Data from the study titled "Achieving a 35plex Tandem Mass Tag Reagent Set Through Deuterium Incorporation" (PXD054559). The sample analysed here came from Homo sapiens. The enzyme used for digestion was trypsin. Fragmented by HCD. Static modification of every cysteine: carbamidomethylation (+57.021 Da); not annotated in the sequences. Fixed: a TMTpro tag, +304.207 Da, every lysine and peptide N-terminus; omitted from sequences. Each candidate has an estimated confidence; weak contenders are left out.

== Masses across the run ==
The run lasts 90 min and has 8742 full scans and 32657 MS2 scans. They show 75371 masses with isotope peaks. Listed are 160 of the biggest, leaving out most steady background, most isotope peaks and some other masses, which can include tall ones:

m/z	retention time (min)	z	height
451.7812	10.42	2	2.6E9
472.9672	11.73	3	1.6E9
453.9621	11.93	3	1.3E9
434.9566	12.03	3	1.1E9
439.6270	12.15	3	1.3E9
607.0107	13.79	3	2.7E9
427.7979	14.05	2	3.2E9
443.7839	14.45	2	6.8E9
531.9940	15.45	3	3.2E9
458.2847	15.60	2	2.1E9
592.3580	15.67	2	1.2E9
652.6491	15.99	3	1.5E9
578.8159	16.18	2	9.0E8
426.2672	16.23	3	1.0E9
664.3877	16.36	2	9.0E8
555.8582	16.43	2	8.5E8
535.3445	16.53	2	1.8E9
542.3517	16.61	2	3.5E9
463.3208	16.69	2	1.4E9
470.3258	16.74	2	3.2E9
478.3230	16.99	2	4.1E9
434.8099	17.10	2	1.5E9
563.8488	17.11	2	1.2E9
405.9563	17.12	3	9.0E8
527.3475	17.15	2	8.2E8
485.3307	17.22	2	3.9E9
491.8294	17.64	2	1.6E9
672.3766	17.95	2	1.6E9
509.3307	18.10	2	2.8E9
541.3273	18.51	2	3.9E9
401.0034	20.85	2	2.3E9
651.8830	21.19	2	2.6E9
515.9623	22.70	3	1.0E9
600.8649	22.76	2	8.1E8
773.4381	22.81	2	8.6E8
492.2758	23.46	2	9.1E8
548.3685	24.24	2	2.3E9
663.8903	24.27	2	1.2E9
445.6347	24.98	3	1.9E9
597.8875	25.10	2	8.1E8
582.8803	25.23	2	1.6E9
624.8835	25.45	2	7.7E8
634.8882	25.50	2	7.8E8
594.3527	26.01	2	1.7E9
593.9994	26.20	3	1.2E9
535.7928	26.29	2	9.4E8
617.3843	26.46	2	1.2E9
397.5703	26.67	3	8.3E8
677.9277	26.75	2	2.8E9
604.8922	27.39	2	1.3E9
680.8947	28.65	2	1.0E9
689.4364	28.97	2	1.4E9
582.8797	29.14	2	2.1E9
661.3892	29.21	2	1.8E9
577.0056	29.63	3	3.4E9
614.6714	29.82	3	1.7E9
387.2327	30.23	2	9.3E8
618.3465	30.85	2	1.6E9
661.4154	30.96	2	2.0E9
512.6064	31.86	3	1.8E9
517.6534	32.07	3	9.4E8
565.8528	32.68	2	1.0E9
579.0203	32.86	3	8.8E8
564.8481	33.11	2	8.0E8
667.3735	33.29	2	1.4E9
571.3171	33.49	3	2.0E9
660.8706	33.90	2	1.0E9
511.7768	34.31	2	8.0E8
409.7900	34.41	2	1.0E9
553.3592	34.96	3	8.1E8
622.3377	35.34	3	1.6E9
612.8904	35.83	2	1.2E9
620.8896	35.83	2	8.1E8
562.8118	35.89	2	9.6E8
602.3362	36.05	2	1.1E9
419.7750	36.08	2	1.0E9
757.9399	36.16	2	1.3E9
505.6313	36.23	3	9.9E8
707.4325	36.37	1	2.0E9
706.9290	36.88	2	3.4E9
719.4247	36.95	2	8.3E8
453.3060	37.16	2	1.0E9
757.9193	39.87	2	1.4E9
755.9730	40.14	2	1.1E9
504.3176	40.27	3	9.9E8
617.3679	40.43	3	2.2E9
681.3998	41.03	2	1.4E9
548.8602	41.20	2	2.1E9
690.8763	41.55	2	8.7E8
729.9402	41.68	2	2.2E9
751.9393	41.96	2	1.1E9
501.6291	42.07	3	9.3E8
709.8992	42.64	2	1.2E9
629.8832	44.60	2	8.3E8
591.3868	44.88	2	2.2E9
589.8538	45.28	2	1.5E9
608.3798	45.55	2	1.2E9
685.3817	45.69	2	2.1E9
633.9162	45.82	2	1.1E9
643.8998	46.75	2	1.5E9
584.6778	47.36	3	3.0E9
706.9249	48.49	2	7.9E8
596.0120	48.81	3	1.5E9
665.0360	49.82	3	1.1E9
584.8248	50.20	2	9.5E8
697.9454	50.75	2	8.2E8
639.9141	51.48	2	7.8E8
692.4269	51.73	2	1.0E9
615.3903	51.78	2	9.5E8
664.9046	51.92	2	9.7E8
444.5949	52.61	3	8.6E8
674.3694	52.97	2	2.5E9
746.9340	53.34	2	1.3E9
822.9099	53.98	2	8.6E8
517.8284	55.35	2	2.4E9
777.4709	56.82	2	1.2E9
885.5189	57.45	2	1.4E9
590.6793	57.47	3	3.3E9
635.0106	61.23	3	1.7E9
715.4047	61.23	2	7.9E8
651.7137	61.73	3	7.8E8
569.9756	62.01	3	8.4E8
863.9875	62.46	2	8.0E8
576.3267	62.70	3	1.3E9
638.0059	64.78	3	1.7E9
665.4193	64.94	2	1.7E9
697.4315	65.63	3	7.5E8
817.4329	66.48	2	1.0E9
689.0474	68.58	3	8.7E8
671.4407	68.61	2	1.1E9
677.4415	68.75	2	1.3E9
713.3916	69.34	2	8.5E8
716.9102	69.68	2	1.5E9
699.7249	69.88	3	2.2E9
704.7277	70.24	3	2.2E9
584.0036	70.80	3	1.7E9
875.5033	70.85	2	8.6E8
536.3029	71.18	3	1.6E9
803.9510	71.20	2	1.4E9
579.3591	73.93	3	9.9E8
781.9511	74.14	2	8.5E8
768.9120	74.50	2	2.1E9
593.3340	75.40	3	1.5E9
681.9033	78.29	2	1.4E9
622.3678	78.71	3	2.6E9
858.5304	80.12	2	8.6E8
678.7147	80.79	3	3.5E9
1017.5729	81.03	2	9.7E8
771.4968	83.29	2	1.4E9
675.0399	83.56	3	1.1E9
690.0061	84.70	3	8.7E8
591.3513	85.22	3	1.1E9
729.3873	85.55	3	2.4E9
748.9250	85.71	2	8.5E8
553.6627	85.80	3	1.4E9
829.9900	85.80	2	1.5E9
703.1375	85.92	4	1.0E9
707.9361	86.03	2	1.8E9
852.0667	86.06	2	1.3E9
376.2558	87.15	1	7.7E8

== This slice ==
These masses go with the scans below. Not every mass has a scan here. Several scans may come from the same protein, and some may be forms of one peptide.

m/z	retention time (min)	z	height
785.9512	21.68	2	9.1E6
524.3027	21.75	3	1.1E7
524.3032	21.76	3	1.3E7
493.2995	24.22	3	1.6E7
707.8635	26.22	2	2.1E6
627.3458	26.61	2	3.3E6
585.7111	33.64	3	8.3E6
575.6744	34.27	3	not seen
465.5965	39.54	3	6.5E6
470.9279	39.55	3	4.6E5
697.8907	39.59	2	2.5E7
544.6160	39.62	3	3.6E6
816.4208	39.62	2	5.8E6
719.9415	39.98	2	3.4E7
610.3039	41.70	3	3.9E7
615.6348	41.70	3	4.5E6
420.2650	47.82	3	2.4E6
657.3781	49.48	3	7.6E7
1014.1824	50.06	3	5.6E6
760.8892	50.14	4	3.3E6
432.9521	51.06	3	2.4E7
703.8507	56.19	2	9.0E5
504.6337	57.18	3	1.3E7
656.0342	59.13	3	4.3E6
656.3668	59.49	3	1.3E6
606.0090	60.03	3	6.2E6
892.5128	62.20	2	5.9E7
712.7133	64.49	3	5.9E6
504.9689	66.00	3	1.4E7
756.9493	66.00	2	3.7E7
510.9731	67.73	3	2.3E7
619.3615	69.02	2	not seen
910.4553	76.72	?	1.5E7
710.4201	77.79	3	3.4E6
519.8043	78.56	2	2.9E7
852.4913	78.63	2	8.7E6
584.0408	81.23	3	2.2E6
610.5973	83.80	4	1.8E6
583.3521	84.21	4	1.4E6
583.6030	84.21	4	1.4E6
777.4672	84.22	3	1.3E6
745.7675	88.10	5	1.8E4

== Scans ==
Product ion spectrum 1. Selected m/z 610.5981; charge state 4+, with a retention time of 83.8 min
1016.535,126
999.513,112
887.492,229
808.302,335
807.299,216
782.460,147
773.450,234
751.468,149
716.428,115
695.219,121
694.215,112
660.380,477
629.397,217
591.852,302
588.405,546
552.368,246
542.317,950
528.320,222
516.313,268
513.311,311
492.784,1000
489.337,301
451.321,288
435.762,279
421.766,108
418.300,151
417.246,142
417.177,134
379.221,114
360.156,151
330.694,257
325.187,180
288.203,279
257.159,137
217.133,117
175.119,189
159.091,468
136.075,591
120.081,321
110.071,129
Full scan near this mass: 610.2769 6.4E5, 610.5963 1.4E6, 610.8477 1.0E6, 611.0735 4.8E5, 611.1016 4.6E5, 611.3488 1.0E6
Candidates, best first:
  AHFPINVVIQENGSLVEIR (99%)
Fragment ions:
- imm H, 110.07
- imm F, 120.08
- y1, 175.12
- b2++, 257.16
- y2, 288.20
- int(PIN), 325.19
- b3++, 330.69
- b4++, 379.22
- y3, 417.25
- b5++, 435.76
- b6++, 492.78
- b2, 513.31
- y4, 516.31
- b7++, 542.32
- b8++, 591.85
- y5, 629.40
- b3, 660.38
- y6, 716.43
- y7, 773.45
- y8, 887.49
- y9-NH3, 999.51
- y9, 1016.54

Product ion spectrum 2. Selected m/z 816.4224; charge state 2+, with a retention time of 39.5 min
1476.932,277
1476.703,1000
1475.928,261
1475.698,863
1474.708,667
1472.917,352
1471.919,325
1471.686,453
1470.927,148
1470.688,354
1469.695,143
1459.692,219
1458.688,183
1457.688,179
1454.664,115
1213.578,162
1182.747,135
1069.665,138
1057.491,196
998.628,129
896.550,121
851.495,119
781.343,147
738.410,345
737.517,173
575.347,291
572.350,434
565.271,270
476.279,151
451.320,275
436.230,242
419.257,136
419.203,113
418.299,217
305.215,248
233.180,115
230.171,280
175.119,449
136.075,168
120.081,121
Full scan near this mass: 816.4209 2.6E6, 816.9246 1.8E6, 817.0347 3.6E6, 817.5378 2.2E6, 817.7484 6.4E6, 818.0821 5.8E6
Candidates, best first:
  NGVYISEENFR (99%)
Fragment ions:
- imm F, 120.08
- imm Y, 136.08
- y1, 175.12
- cleaved tag, 305.22
- y3-NH3, 419.20
- b1, 419.26
- y3, 436.23
- b2, 476.28
- y4, 565.27
- b3, 575.35
- b4, 738.41
- y6, 781.34
- b5, 851.50
- y8, 1057.49
- y10, 1213.58

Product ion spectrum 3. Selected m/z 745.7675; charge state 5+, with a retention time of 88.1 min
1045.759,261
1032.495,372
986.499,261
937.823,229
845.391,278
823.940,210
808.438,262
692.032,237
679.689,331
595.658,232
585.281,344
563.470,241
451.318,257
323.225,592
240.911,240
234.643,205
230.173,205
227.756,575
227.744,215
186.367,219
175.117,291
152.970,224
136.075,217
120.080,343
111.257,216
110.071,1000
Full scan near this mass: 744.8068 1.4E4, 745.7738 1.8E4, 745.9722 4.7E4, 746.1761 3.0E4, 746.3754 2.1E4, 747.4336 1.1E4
Candidates, best first: unassigned

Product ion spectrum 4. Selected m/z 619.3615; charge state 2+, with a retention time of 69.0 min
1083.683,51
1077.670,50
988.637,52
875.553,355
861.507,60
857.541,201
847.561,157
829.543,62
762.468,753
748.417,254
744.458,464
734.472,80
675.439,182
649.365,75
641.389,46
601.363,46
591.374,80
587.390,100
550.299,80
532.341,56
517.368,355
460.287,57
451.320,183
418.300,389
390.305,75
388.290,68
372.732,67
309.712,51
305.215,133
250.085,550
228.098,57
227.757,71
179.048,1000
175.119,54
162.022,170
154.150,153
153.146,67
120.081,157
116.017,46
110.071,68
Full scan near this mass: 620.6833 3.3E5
Candidates, best first:
  LVTGSLIAC (99%)
Fragment ions:
- y1, 179.05
- y2, 250.09
- cleaved tag, 305.22
- a1, 390.31
- b1, 418.30
- b2, 517.37
- b4, 675.44
- a5, 734.47
- b5-H2O, 744.46
- b5, 762.47
- a6, 847.56
- b6-H2O, 857.54
- b6, 875.55
- b7, 988.64

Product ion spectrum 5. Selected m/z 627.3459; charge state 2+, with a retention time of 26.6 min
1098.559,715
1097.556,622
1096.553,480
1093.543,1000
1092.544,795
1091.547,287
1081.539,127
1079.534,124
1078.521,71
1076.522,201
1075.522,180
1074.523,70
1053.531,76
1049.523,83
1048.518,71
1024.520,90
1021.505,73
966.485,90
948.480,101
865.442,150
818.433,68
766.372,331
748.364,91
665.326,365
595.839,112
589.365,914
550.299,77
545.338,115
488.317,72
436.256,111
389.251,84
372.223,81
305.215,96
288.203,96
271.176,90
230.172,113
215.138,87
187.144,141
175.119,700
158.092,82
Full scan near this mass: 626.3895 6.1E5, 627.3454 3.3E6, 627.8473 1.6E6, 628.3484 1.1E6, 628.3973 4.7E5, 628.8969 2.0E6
Candidates, best first:
  MNDTVTIR (99%)
Fragment ions:
- y1-NH3, 158.09
- y1, 175.12
- y2-NH3, 271.18
- y2, 288.20
- cleaved tag, 305.22
- y3-NH3, 372.22
- y3, 389.25
- b1, 436.26
- y4, 488.32
- b2, 550.30
- y5, 589.37
- b3, 665.33
- b4-H2O, 748.36
- b4, 766.37
- y7, 818.43
- b5, 865.44
- b6-H2O, 948.48
- b6, 966.49

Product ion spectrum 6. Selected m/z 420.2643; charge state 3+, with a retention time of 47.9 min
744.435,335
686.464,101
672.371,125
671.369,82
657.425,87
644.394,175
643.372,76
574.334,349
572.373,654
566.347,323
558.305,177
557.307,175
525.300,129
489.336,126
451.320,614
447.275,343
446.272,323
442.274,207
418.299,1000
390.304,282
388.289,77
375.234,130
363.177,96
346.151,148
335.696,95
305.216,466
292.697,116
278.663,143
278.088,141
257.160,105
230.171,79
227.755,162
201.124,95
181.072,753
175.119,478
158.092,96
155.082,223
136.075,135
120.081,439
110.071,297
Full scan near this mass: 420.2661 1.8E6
Candidates, best first:
  LPGLQATVR (99%)
Fragment ions:
- int(PG), 155.08
- y1-NH3, 158.09
- y1, 175.12
- int(TV), 201.12
- y2-NH3, 257.16
- y5-H2O++, 278.66
- cleaved tag, 305.22
- y6-NH3++, 335.70
- y3, 375.23
- a1, 390.30
- b1, 418.30
- y4, 446.27
- y5-NH3, 557.31
- b3, 572.37
- y5, 574.33
- y7, 744.44

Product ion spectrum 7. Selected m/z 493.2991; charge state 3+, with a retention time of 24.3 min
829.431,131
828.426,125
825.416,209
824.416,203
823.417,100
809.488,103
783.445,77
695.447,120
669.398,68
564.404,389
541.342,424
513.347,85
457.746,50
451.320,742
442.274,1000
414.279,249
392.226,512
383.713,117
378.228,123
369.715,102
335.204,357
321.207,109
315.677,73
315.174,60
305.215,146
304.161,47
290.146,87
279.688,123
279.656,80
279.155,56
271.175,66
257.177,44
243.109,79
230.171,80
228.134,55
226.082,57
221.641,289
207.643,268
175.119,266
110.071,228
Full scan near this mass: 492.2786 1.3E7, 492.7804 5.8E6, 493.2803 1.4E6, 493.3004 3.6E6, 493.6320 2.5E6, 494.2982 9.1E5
Candidates, best first:
  HVQNMIK (99%)
Fragment ions:
- imm H, 110.07
- b1++, 221.64
- int(VQ), 228.13
- int(QN), 243.11
- b2++, 271.18
- cleaved tag, 305.22
- b3++, 335.20
- b4-NH3++, 383.71
- b4++, 392.23
- a1, 414.28
- b1, 442.27
- y1, 451.32
- b5++, 457.75
- a2, 513.35
- b2, 541.34
- y2, 564.40
- b3, 669.40
- y3, 695.45
- b4, 783.45
- y4, 809.49

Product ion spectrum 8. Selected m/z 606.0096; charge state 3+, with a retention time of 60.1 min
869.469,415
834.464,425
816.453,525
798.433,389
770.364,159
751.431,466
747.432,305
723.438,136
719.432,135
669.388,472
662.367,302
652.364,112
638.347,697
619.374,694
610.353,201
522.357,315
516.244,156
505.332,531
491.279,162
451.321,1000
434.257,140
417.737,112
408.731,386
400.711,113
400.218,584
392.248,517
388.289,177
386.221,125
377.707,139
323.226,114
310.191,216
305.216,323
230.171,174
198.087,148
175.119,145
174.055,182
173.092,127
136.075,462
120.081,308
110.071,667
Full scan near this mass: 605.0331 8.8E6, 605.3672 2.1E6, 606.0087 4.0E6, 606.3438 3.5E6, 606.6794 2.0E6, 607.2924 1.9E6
Candidates, best first:
  SLNQSLAEW(diox)K (90%)
Fragment ions:
- cleaved tag, 305.22
- b1, 392.25
- int(QSLA), 400.22
- y1, 451.32
- b2, 505.33
- b3, 619.37
- y2-NH3, 652.36
- y2, 669.39
- b4, 747.43
- y3, 798.43
- b5-H2O, 816.45
- b5, 834.46
- y4, 869.47

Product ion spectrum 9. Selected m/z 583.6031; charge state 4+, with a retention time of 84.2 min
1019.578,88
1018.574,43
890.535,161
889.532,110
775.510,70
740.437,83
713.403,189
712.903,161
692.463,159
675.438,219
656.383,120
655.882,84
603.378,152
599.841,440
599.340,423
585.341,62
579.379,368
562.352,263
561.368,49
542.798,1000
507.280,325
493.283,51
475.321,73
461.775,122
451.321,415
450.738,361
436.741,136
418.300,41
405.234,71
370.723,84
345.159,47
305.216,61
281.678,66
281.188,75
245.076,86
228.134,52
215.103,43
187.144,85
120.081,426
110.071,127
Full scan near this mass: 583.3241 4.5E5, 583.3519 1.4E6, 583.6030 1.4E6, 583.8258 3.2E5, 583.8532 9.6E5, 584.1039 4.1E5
Candidates, best first:
  AVQHCLALLNLTLQK as its M+1 isotope (99%)
Fragment ions:
- imm H, 110.07
- int(VQ), 228.13
- y2-NH3++, 281.68
- cleaved tag, 305.22
- int(CLA), 345.16
- b4++, 370.72
- b5++, 450.74
- y1, 451.32
- b2, 475.32
- b6++, 507.28
- b7++, 542.80
- y2-H2O, 561.37
- y2-NH3, 562.35
- y2, 579.38
- b8++, 599.34
- b8++ M+1, 599.84
- b3, 603.38
- b9++, 655.88
- b9++ M+1, 656.38
- y3-NH3, 675.44
- y3, 692.46
- b10++, 712.90
- b10++ M+1, 713.40
- b4, 740.44

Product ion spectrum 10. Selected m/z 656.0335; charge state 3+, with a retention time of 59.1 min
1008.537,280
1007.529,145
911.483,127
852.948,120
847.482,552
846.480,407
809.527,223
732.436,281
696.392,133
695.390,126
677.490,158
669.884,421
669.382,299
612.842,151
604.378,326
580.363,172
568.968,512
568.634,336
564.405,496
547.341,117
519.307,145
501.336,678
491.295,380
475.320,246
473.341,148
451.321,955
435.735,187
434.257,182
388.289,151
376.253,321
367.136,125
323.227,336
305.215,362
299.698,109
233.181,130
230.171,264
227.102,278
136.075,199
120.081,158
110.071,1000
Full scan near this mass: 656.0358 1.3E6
Candidates, best first:
  WLQNIPSQDEK (99%)
Fragment ions:
- cleaved tag, 305.22
- y1, 451.32
- b1, 491.30
- y2, 580.36
- b2, 604.38
- y3, 695.39
- b3, 732.44
- b4, 846.48
- y6, 1007.53

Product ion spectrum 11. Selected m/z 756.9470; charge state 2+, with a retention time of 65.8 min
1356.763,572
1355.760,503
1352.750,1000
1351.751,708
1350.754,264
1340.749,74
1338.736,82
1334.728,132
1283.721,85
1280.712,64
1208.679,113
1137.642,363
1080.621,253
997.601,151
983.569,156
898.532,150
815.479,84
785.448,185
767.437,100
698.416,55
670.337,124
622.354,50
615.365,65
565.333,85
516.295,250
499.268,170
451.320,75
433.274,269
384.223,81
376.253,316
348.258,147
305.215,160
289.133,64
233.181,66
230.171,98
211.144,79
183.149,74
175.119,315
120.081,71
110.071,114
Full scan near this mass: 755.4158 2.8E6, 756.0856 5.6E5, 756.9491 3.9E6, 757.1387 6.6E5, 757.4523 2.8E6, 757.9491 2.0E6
Candidates, best first:
  AGPPASIVPLMR (99%)
Fragment ions:
- y1, 175.12
- y2-NH3, 289.13
- cleaved tag, 305.22
- a1, 348.26
- b1, 376.25
- b2, 433.27
- y4-NH3, 499.27
- y4, 516.30
- int(PPASIV), 565.33
- y5, 615.37
- b5, 698.42
- b6-H2O, 767.44
- b6, 785.45
- y7, 815.48
- b7, 898.53
- y9, 983.57
- b8, 997.60
- y10, 1080.62
- y11, 1137.64

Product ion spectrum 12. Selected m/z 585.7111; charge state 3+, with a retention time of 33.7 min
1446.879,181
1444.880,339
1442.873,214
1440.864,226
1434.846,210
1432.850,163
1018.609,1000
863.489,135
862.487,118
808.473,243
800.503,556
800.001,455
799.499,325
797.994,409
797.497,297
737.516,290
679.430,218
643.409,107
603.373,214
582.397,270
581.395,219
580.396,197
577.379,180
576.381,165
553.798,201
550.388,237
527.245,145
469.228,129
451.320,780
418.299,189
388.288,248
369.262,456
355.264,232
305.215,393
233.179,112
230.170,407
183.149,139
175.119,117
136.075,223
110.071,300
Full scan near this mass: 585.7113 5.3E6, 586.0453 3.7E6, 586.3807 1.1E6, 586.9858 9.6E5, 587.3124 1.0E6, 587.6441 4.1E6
Candidates, best first:
  KPIEEVK (99%)
Fragment ions:
- cleaved tag, 305.22
- b1++, 369.26
- y1, 451.32
- int(PIEE), 469.23
- y2, 550.39
- b5++, 603.37
- y3, 679.43
- b1, 737.52
- y4, 808.47
- y6, 1018.61

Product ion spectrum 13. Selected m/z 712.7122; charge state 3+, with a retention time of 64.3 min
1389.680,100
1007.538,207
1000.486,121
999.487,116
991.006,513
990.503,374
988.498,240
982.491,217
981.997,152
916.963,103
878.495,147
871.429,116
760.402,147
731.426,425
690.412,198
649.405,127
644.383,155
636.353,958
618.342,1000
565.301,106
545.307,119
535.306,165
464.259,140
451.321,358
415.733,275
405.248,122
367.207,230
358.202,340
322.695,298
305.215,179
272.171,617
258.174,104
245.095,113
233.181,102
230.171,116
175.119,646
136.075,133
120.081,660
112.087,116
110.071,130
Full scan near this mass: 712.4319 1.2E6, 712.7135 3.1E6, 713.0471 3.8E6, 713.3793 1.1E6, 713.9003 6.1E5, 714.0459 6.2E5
Candidates, best first:
  PSELFELQEDEALRR (99%)
Fragment ions:
- imm R-NH3, 112.09
- imm F, 120.08
- y1, 175.12
- y4++, 258.17
- cleaved tag, 305.22
- y5++, 322.70
- y9++, 565.30
- b3, 618.34
- y5, 644.38
- b4, 731.43
- y7-NH3, 871.43
- b5, 878.50
- y8-NH3, 999.49
- y8-NH3 M+1, 1000.49
- b6, 1007.54

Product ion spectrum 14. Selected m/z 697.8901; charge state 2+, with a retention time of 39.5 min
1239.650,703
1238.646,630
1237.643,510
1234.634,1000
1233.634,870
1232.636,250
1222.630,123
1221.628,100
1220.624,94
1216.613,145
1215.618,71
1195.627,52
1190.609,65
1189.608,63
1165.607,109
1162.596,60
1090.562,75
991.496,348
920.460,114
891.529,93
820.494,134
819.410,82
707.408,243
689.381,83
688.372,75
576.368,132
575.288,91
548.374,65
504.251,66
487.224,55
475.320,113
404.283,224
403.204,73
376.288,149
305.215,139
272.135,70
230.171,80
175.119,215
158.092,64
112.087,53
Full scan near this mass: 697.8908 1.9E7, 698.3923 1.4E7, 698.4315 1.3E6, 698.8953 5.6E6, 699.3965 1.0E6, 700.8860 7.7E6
Candidates, best first:
  VATMLATGGNR (99%)
Fragment ions:
- imm R-NH3, 112.09
- y1-NH3, 158.09
- y1, 175.12
- y2-NH3, 272.14
- cleaved tag, 305.22
- a1, 376.29
- y4, 403.20
- b1, 404.28
- b2, 475.32
- y5-NH3, 487.22
- y5, 504.25
- a3, 548.37
- y6, 575.29
- b3, 576.37
- y7, 688.37
- p-NH3++, 689.38
- b4, 707.41
- y8, 819.41
- b5, 820.49
- b6, 891.53
- y9, 920.46
- y10, 991.50

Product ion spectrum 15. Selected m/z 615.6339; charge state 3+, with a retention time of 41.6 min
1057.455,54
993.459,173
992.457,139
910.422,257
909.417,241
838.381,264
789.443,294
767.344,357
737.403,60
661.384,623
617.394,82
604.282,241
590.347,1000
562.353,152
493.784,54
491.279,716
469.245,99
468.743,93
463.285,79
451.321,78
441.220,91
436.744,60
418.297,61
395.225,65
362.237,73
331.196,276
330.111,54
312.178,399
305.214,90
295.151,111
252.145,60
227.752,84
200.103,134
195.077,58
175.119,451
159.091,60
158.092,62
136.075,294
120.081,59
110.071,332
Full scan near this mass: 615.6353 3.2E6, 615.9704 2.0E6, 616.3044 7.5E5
Candidates, best first:
  GEVAQM(ox)AAYYEHR (99%)
Fragment ions:
- imm H, 110.07
- imm Y, 136.08
- y1-NH3, 158.09
- y1, 175.12
- int(AQ), 200.10
- y2-NH3, 295.15
- cleaved tag, 305.21
- y2, 312.18
- b1, 362.24
- y3, 441.22
- a2, 463.29
- b2, 491.28
- a3, 562.35
- b3, 590.35
- y4, 604.28
- b4, 661.38
- y5, 767.34
- b5, 789.44
- y6, 838.38
- y7, 909.42
- y7 M+1, 910.42
- y8-CH4SO, 992.46
- y8-CH4SO M+1, 993.46

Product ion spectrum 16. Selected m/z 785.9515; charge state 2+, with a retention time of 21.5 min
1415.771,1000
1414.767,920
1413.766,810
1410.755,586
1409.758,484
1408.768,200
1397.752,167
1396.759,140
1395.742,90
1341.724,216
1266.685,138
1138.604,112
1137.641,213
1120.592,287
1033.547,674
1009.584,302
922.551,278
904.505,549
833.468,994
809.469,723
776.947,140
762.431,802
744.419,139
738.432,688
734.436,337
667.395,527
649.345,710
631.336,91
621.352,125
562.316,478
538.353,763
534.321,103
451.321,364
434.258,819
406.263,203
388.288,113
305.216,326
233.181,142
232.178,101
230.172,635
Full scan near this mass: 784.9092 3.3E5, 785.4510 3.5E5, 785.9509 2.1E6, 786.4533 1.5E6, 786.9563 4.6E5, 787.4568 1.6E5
Candidates, best first:
  EQSLAAESK (99%)
Fragment ions:
- cleaved tag, 305.22
- a1, 406.26
- b1, 434.26
- y1, 451.32
- a2, 534.32
- y2, 538.35
- b2, 562.32
- a3, 621.35
- b3-H2O, 631.34
- b3, 649.35
- y3, 667.40
- a4, 734.44
- y4, 738.43
- b4-H2O, 744.42
- b4, 762.43
- p-H2O++, 776.95
- y5, 809.47
- b5, 833.47
- b6, 904.51
- y6, 922.55
- y7, 1009.58
- b7, 1033.55
- y8, 1137.64

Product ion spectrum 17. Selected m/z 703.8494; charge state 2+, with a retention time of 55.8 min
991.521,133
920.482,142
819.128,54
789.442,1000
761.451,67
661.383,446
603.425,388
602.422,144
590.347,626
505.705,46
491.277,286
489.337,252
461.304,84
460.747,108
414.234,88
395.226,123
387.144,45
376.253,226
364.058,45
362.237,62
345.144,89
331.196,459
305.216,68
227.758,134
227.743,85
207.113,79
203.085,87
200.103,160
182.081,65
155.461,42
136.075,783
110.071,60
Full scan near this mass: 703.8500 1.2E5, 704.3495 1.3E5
Compared with scan 15, this peptide measures about 438.20 Da lighter. Shared peaks include scan 15's b1, b2, b3, b4 and b5.
Candidates, best first:
  GEVAQMAAYY (99%)
Fragment ions:
- imm Y, 136.08
- y1, 182.08
- int(AQ), 200.10
- int(MA), 203.09
- cleaved tag, 305.22
- y2, 345.14
- b1, 362.24
- b2, 491.28
- b3, 590.35
- b4, 661.38
- a5, 761.45
- b5, 789.44
- b6, 920.48
- b7, 991.52

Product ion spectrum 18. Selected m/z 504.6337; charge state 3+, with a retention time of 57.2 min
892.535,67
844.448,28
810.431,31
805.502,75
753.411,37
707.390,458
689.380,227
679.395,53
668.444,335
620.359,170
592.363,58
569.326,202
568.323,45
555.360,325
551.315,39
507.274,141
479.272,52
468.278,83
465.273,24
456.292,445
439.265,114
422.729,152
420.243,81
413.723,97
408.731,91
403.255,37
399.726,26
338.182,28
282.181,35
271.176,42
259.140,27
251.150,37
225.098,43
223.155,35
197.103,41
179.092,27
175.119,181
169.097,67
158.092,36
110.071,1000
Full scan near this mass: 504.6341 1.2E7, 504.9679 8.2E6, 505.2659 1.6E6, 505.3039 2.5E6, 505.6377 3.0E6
Candidates, best first:
  DSLSHLVPALR (99%)
Fragment ions:
- imm H, 110.07
- y1-NH3, 158.09
- int(PA), 169.10
- y1, 175.12
- int(SH-CO), 197.10
- int(HL-CO), 223.16
- int(SH), 225.10
- int(HL), 251.15
- y2-NH3, 271.18
- int(PAL), 282.18
- int(LSH), 338.18
- y7++, 403.26
- b5-H2O++, 413.72
- b1, 420.24
- b5++, 422.73
- y4-NH3, 439.27
- y4, 456.29
- b6++, 479.27
- b2, 507.27
- y5, 555.36
- b8-H2O++, 568.32
- a3, 592.36
- b3, 620.36
- y6, 668.44
- a4, 679.40
- b4-H2O, 689.38
- b4, 707.39
- y7, 805.50
- b5, 844.45
- y8, 892.54

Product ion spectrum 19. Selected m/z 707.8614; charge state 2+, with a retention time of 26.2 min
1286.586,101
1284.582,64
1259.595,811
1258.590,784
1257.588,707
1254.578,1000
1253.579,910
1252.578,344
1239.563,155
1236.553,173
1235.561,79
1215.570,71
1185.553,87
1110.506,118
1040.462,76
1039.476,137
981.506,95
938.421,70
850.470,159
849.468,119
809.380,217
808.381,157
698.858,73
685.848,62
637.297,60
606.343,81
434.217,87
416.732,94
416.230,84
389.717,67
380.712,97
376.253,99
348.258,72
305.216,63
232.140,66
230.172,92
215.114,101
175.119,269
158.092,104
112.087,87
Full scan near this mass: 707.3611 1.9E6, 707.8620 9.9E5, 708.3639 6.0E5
Candidates, best first:
  ATEATAMAMGR as its M+1 isotope (99%)
Fragment ions:
- imm R-NH3, 112.09
- y1-NH3, 158.09
- y1, 175.12
- y2-NH3, 215.11
- y2, 232.14
- cleaved tag, 305.22
- a1, 348.26
- b1, 376.25
- y4, 434.22
- b3, 606.34
- p-NH3++, 698.86
- y8, 808.38
- y8 M+1, 809.38
- b6, 849.47
- b6 M+1, 850.47

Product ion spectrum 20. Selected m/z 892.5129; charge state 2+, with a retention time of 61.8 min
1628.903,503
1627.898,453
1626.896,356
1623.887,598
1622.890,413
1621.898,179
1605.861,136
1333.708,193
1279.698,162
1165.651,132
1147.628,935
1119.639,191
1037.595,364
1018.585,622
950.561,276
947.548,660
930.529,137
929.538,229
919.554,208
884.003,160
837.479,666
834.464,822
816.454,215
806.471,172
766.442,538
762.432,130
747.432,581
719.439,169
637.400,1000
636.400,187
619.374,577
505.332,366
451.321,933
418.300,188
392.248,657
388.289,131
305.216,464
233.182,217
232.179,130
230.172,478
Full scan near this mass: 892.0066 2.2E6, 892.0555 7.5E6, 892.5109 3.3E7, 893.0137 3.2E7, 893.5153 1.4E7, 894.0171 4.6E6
Relative to scan 8, the neutral mass is about 32.00 Da lighter. Shared peaks include scan 8's b1, b2, b3, b4, b5 and y1. Moved by the same mass: that scan's y2 to 637.40, y3 to 766.44, y4 to 837.48.
Candidates, best first:
  SLNQSLAEWK (99%)
Fragment ions:
- cleaved tag, 305.22
- b1, 392.25
- y1, 451.32
- b2, 505.33
- b3, 619.37
- y2, 637.40
- a4, 719.44
- b4, 747.43
- y3, 766.44
- a5, 806.47
- b5-H2O, 816.45
- b5, 834.46
- y4, 837.48
- p-NH3++, 884.00
- a6, 919.55
- b6-H2O, 929.54
- b6-NH3, 930.53
- b6, 947.55
- y5, 950.56
- b7, 1018.59
- y6, 1037.60
- a8, 1119.64
- b8, 1147.63
- y7, 1165.65
- y8, 1279.70
- b9, 1333.71

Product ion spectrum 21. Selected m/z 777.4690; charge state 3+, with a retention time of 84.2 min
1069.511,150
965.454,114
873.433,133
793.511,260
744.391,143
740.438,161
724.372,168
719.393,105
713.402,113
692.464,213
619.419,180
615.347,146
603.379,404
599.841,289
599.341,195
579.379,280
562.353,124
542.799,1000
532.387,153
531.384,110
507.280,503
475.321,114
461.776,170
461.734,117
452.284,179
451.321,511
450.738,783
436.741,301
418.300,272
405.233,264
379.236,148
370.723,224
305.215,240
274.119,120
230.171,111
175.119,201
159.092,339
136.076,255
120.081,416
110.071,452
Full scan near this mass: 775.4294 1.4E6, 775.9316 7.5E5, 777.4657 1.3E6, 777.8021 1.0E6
Candidates, best first:
  AVQHCLALLNLTLQK (99%)
Fragment ions:
- imm H, 110.07
- cleaved tag, 305.22
- b4++, 370.72
- b5++, 450.74
- y1, 451.32
- b2, 475.32
- b6++, 507.28
- b7++, 542.80
- y2-NH3, 562.35
- y2, 579.38
- b8++, 599.34
- b8++ M+1, 599.84
- b3, 603.38
- y3, 692.46
- b4, 740.44
- y4, 793.51

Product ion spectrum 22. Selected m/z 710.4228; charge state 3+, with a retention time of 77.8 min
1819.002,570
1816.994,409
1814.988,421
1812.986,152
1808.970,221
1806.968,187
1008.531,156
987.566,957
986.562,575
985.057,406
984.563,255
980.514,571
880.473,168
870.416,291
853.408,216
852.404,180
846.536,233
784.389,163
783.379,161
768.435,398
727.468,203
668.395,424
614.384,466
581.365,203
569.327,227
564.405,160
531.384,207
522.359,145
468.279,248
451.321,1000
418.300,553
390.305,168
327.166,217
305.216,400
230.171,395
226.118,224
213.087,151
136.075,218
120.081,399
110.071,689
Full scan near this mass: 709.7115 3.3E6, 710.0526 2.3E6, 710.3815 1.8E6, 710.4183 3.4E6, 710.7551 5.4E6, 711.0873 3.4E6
Candidates, best first: unknown

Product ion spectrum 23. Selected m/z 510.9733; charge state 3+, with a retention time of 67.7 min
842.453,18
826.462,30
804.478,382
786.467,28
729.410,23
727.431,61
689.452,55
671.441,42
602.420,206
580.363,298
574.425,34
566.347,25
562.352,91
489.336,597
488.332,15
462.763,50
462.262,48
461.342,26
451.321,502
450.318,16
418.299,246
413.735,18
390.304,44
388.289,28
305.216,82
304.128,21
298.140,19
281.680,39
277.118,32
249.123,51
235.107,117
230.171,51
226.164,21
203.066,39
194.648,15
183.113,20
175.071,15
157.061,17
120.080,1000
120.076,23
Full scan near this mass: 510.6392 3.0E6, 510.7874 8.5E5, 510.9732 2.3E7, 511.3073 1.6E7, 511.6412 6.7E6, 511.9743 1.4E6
Candidates, best first:
  LALSDFEK (99%)
Fragment ions:
- imm F, 120.08
- int(SD-CO), 175.07
- int(SD), 203.07
- y1++, 226.16
- int(FE-CO), 249.12
- int(FE), 277.12
- y2-H2O++, 281.68
- cleaved tag, 305.22
- a1, 390.30
- b1, 418.30
- y1, 451.32
- a2, 461.34
- b2, 489.34
- y2-H2O, 562.35
- a3, 574.43
- y2, 580.36
- b3, 602.42
- b4-H2O, 671.44
- b4, 689.45
- y3, 727.43
- b5-H2O, 786.47
- b5, 804.48
- y4, 842.45

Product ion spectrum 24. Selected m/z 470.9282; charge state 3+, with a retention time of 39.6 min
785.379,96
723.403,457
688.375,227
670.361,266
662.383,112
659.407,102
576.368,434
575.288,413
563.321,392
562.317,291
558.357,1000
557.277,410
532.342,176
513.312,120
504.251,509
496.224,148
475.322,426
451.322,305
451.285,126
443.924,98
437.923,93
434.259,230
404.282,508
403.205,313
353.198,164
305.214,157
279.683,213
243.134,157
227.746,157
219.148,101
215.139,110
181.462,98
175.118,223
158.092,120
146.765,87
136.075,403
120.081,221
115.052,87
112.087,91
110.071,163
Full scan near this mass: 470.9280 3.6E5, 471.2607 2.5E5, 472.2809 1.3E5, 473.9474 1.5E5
Compared with scan 14, this peptide measures about 16.00 Da heavier. Recurring here: scan 14's b1, b2, b3, y1, y4, y5, y6 and y7. Moved by the same mass: that scan's b4 to 723.40.
Candidates, best first:
  VATM(ox)LATGGNR (99%)
Fragment ions:
- imm R-NH3, 112.09
- y1-NH3, 158.09
- y1, 175.12
- cleaved tag, 305.21
- y4, 403.21
- b1, 404.28
- b2, 475.32
- y5, 504.25
- y6-H2O, 557.28
- b3-H2O, 558.36
- y6, 575.29
- b3, 576.37
- b4-CH4SO, 659.41
- y7-H2O, 670.36
- y7, 688.38
- b4, 723.40

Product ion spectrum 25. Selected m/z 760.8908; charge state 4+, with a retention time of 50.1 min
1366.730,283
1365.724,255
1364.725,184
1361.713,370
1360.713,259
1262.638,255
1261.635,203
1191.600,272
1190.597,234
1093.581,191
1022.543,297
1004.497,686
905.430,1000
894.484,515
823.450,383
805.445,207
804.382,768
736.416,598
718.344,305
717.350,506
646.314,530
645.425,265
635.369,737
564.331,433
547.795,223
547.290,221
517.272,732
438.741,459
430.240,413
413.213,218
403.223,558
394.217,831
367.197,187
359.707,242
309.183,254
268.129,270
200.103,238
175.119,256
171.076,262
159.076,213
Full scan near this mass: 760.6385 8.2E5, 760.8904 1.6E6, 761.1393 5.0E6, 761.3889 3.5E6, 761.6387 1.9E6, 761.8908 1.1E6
Candidates, best first:
  GTTATSAQANSTPTSVASVVTSAESPASR (99%)
Fragment ions:
- int(SA), 159.08
- y1, 175.12
- int(AQ), 200.10
- y4-NH3, 413.21
- y4, 430.24
- y5, 517.27
- b3, 564.33
- b4, 635.37
- y6, 646.31
- y7, 717.35
- b5, 736.42
- y8, 804.38
- b6, 823.45
- b7, 894.48
- y9, 905.43
- y10, 1004.50
- b8, 1022.54
- b9, 1093.58
- y12, 1190.60
- y12 M+1, 1191.60
- y13, 1261.64
- y13 M+1, 1262.64
- y14, 1360.71
- y14 M+1, 1361.71

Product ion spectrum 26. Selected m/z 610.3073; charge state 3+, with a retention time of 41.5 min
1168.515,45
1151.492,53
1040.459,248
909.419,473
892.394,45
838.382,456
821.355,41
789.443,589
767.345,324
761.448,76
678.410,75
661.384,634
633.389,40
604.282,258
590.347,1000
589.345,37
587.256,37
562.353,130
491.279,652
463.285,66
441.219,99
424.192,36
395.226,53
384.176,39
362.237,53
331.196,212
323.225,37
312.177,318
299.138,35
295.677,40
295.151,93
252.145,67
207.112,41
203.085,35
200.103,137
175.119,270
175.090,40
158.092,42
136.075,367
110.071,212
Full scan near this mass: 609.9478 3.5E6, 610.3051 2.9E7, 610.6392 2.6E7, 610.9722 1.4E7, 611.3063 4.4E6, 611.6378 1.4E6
Relative to scan 15, this peptide measures about 15.98 Da lighter. The peaks in common include scan 15's b5, y1, y2, y3, y4, y5, y6 and y7.
Candidates, best first:
  GEVAQMAAYYEHR (90%)
Fragment ions:
- imm H, 110.07
- imm Y, 136.08
- y1-NH3, 158.09
- int(MA-CO), 175.09
- y1, 175.12
- int(AQ), 200.10
- int(MA), 203.09
- y2-NH3, 295.15
- y2, 312.18
- b1, 362.24
- y5++, 384.18
- y3-NH3, 424.19
- y3, 441.22
- a2, 463.29
- b2, 491.28
- a3, 562.35
- y4-NH3, 587.26
- b3, 590.35
- y4, 604.28
- a4, 633.39
- b4, 661.38
- a5, 761.45
- y5, 767.35
- b5, 789.44
- y6-NH3, 821.36
- y6, 838.38
- y7-NH3, 892.39
- y7, 909.42
- y8, 1040.46
- y9-NH3, 1151.49
- y9, 1168.52

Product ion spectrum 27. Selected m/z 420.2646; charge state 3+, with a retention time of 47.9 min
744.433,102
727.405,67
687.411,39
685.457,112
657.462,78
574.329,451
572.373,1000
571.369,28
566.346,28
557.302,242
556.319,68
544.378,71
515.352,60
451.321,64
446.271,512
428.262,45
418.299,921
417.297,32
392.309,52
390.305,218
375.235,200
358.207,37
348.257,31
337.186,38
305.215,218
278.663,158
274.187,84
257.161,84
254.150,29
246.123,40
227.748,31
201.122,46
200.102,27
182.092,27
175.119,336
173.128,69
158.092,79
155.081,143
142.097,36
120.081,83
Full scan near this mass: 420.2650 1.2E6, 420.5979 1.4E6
Same precursor as scan 6 and at about the same time. The peaks in common include that scan's b1, b3, y1, y3, y4, y5 and y7.
Candidates, best first:
  LPGLQATVR (99%)
Fragment ions:
- int(PG), 155.08
- y1-NH3, 158.09
- int(TV-CO), 173.13
- y1, 175.12
- int(QA), 200.10
- int(TV), 201.12
- y2-NH3, 257.16
- y2, 274.19
- y5-H2O++, 278.66
- cleaved tag, 305.22
- y3-NH3, 358.21
- y3, 375.24
- a1, 390.31
- b1, 418.30
- y4-H2O, 428.26
- y4, 446.27
- b2, 515.35
- a3, 544.38
- y5-H2O, 556.32
- y5-NH3, 557.30
- b3, 572.37
- y5, 574.33
- a4, 657.46
- b4, 685.46
- y6, 687.41
- y7-NH3, 727.41
- y7, 744.43

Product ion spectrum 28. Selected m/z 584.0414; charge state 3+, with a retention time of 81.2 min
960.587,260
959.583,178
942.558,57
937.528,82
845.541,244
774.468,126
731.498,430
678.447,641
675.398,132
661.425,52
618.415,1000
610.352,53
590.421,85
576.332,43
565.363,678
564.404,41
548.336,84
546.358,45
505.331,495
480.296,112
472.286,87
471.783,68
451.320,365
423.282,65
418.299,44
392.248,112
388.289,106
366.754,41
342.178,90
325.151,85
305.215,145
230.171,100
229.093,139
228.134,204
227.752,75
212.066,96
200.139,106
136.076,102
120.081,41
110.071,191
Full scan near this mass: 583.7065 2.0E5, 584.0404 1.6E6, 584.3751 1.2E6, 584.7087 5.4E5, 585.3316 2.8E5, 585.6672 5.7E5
Candidates, best first:
  SLILNNIINK (99%)
Fragment ions:
- int(LN-CO), 200.14
- int(LN), 228.13
- int(NN), 229.09
- cleaved tag, 305.22
- int(LNN), 342.18
- b1, 392.25
- y1, 451.32
- b2, 505.33
- y2-NH3, 548.34
- y2, 565.36
- a3, 590.42
- b3, 618.42
- y3-NH3, 661.43
- y3, 678.45
- b4, 731.50
- b5, 845.54
- b6-NH3, 942.56
- b6, 959.58

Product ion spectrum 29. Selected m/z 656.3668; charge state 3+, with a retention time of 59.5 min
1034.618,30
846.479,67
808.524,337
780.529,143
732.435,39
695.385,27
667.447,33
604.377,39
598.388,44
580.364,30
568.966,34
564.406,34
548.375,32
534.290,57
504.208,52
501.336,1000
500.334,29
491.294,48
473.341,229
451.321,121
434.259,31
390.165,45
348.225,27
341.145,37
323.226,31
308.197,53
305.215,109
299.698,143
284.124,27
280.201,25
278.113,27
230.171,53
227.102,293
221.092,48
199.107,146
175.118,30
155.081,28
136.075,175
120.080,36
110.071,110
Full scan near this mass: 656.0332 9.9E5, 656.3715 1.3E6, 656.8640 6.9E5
Candidates, best first:
  WLQNIPSQDEK as its M+1 isotope (90%)
Fragment ions:
- cleaved tag, 305.22
- y1, 451.32
- b1, 491.29
- y2, 580.36
- b2, 604.38
- y3, 695.39
- b3, 732.44
- b4, 846.48

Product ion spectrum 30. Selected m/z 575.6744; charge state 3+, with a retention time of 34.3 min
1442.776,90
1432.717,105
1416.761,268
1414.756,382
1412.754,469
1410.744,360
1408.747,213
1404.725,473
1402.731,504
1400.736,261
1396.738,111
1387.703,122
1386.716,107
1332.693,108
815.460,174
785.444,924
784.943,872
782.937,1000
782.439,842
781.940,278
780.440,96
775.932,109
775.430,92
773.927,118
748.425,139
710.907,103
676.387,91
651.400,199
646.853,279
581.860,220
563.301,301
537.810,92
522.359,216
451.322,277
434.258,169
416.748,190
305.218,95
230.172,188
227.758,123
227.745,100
Candidates, best first:
  EELRLEEAK (99%)
Fragment ions:
- b4++, 416.75
- b1, 434.26
- y1, 451.32
- y2, 522.36
- b6++, 537.81
- b2, 563.30
- y7++, 581.86
- y3, 651.40
- b3, 676.39
- y4, 780.44
- b4-NH3, 815.46

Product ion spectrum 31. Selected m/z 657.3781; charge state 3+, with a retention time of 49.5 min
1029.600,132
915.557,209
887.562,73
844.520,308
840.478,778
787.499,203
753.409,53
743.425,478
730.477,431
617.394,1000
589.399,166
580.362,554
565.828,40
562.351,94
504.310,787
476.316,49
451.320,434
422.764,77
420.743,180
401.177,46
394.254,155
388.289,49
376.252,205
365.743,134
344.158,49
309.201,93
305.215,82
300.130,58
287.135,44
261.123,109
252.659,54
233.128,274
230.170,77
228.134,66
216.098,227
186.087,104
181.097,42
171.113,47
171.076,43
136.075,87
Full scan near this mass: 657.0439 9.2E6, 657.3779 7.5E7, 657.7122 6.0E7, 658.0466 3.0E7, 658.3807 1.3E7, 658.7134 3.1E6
Candidates, best first:
  AQILGGANTPYEK (99%)
Fragment ions:
- imm Y, 136.08
- int(LG), 171.11
- int(AN), 186.09
- int(NT), 216.10
- int(LGG), 228.13
- int(PY-CO), 233.13
- int(PY), 261.12
- int(ANT), 287.14
- int(GGAN), 300.13
- cleaved tag, 305.22
- int(GANT), 344.16
- b1, 376.25
- y4++, 420.74
- y1, 451.32
- a2, 476.32
- b2, 504.31
- y2-H2O, 562.35
- y2, 580.36
- a3, 589.40
- b3, 617.39
- b4, 730.48
- y3, 743.43
- b5, 787.50
- y4, 840.48
- b6, 844.52
- a7, 887.56
- b7, 915.56
- b8, 1029.60

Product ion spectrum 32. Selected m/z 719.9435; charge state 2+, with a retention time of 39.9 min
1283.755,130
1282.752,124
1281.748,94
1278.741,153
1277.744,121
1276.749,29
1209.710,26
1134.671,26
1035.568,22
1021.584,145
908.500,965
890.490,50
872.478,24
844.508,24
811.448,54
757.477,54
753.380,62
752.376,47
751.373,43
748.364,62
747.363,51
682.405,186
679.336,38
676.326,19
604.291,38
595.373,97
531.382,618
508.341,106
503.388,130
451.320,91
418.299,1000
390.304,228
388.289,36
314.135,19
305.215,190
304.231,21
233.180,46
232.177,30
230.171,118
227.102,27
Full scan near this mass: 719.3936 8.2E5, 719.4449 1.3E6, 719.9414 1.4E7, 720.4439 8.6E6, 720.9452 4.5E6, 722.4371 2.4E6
Candidates, best first:
  LIPESSGK (99%)
Fragment ions:
- int(PE), 227.10
- cleaved tag, 305.22
- int(PES), 314.14
- a1, 390.30
- b1, 418.30
- y1, 451.32
- a2, 503.39
- y2, 508.34
- b2, 531.38
- y3, 595.37
- y4, 682.41
- b4, 757.48
- y5, 811.45
- b5, 844.51
- y6-H2O, 890.49
- y6, 908.50
- y7, 1021.58

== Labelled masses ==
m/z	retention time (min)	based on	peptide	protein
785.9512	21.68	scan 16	EQSLAAESK	KIF11
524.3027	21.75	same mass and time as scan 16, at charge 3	EQSLAAESK	KIF11
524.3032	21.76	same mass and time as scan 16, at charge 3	EQSLAAESK	KIF11
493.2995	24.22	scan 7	HVQNMIK	RPL9
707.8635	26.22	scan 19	ATEATAMAMGR as its M+1 isotope	GATAD2A
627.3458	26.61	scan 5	MNDTVTIR	RPS24
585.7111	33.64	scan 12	KPIEEVK	KNTC1
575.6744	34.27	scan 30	EELRLEEAK	GATAD2A
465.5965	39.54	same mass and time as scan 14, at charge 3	VATMLATGGNR	GHITM
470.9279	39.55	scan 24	VATM(ox)LATGGNR	GHITM
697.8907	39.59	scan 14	VATMLATGGNR	GHITM
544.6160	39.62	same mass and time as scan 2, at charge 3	NGVYISEENFR	KIF11
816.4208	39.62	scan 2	NGVYISEENFR	KIF11
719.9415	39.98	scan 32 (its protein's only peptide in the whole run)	LIPESSGK	NUP133 (rests on one peptide)
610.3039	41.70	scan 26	GEVAQMAAYYEHR	RFC3
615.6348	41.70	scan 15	GEVAQM(ox)AAYYEHR	RFC3
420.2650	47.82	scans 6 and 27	LPGLQATVR	NUP205
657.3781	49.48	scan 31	AQILGGANTPYEK	UBE2T
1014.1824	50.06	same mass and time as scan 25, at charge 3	GTTATSAQANSTPTSVASVVTSAESPASR	GATAD2A
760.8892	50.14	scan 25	GTTATSAQANSTPTSVASVVTSAESPASR	GATAD2A
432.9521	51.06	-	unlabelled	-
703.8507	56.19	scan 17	GEVAQMAAYY	RFC3
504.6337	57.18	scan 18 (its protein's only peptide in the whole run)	DSLSHLVPALR	INTS4 (rests on one peptide)
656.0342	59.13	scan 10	WLQNIPSQDEK	KNTC1
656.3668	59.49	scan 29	WLQNIPSQDEK as its M+1 isotope	KNTC1
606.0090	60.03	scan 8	SLNQSLAEW(diox)K	ATP1B3
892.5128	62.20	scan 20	SLNQSLAEWK	ATP1B3
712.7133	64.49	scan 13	PSELFELQEDEALRR	KNTC1
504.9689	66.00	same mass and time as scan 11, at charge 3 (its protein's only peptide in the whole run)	AGPPASIVPLMR	PAK4 (rests on one peptide)
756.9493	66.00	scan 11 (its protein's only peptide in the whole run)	AGPPASIVPLMR	PAK4 (rests on one peptide)
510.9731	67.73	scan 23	LALSDFEK	KNTC1
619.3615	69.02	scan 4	LVTGSLIAC	USP24
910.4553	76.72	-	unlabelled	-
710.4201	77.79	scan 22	unlabelled	-
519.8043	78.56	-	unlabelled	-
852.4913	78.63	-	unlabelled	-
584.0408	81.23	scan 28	SLILNNIINK	KNTC1
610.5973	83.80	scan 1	AHFPINVVIQENGSLVEIR	RPL9
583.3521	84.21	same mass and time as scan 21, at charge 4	AVQHCLALLNLTLQK	NUP205
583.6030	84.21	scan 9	AVQHCLALLNLTLQK as its M+1 isotope	NUP205
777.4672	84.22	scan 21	AVQHCLALLNLTLQK	NUP205
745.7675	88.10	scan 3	unlabelled	-

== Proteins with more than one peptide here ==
- Scans 1 and 7: 2 peptides of Large ribosomal subunit protein uL6 (RPL9, P32969). These scans cover residues 76-82 and 97-115 of its 192 residues.
- Scans 2 and 16: 2 peptides of Kinesin-like protein KIF11 (KIF11, P52732). These scans cover residues 396-406 and 610-618 of its 1056 residues.
- Scans 6, 9, 21 and 27: 2 peptides of Nuclear pore complex protein Nup205 (NUP205, Q92621). These scans cover residues 322-330 and 845-859 of its 2012 residues.
- Scans 10, 12, 13, 23, 28 and 29: 5 peptides of Kinetochore-associated protein 1 (KNTC1, P50748). These scans cover residues 706-713, 1718-1728, 1834-1848, 1908-1914 and 2126-2135 of its 2209 residues.
- Scans 15, 17 and 26: 2 peptides of Replication factor C subunit 3 (RFC3, P40938). These scans cover residues 309-321 of its 356 residues.
- Scans 19, 25 and 30: 3 peptides of Transcriptional repressor p66-alpha (GATAD2A, Q86YP4). These scans cover residues 63-73, 150-158 and 316-344 of its 633 residues.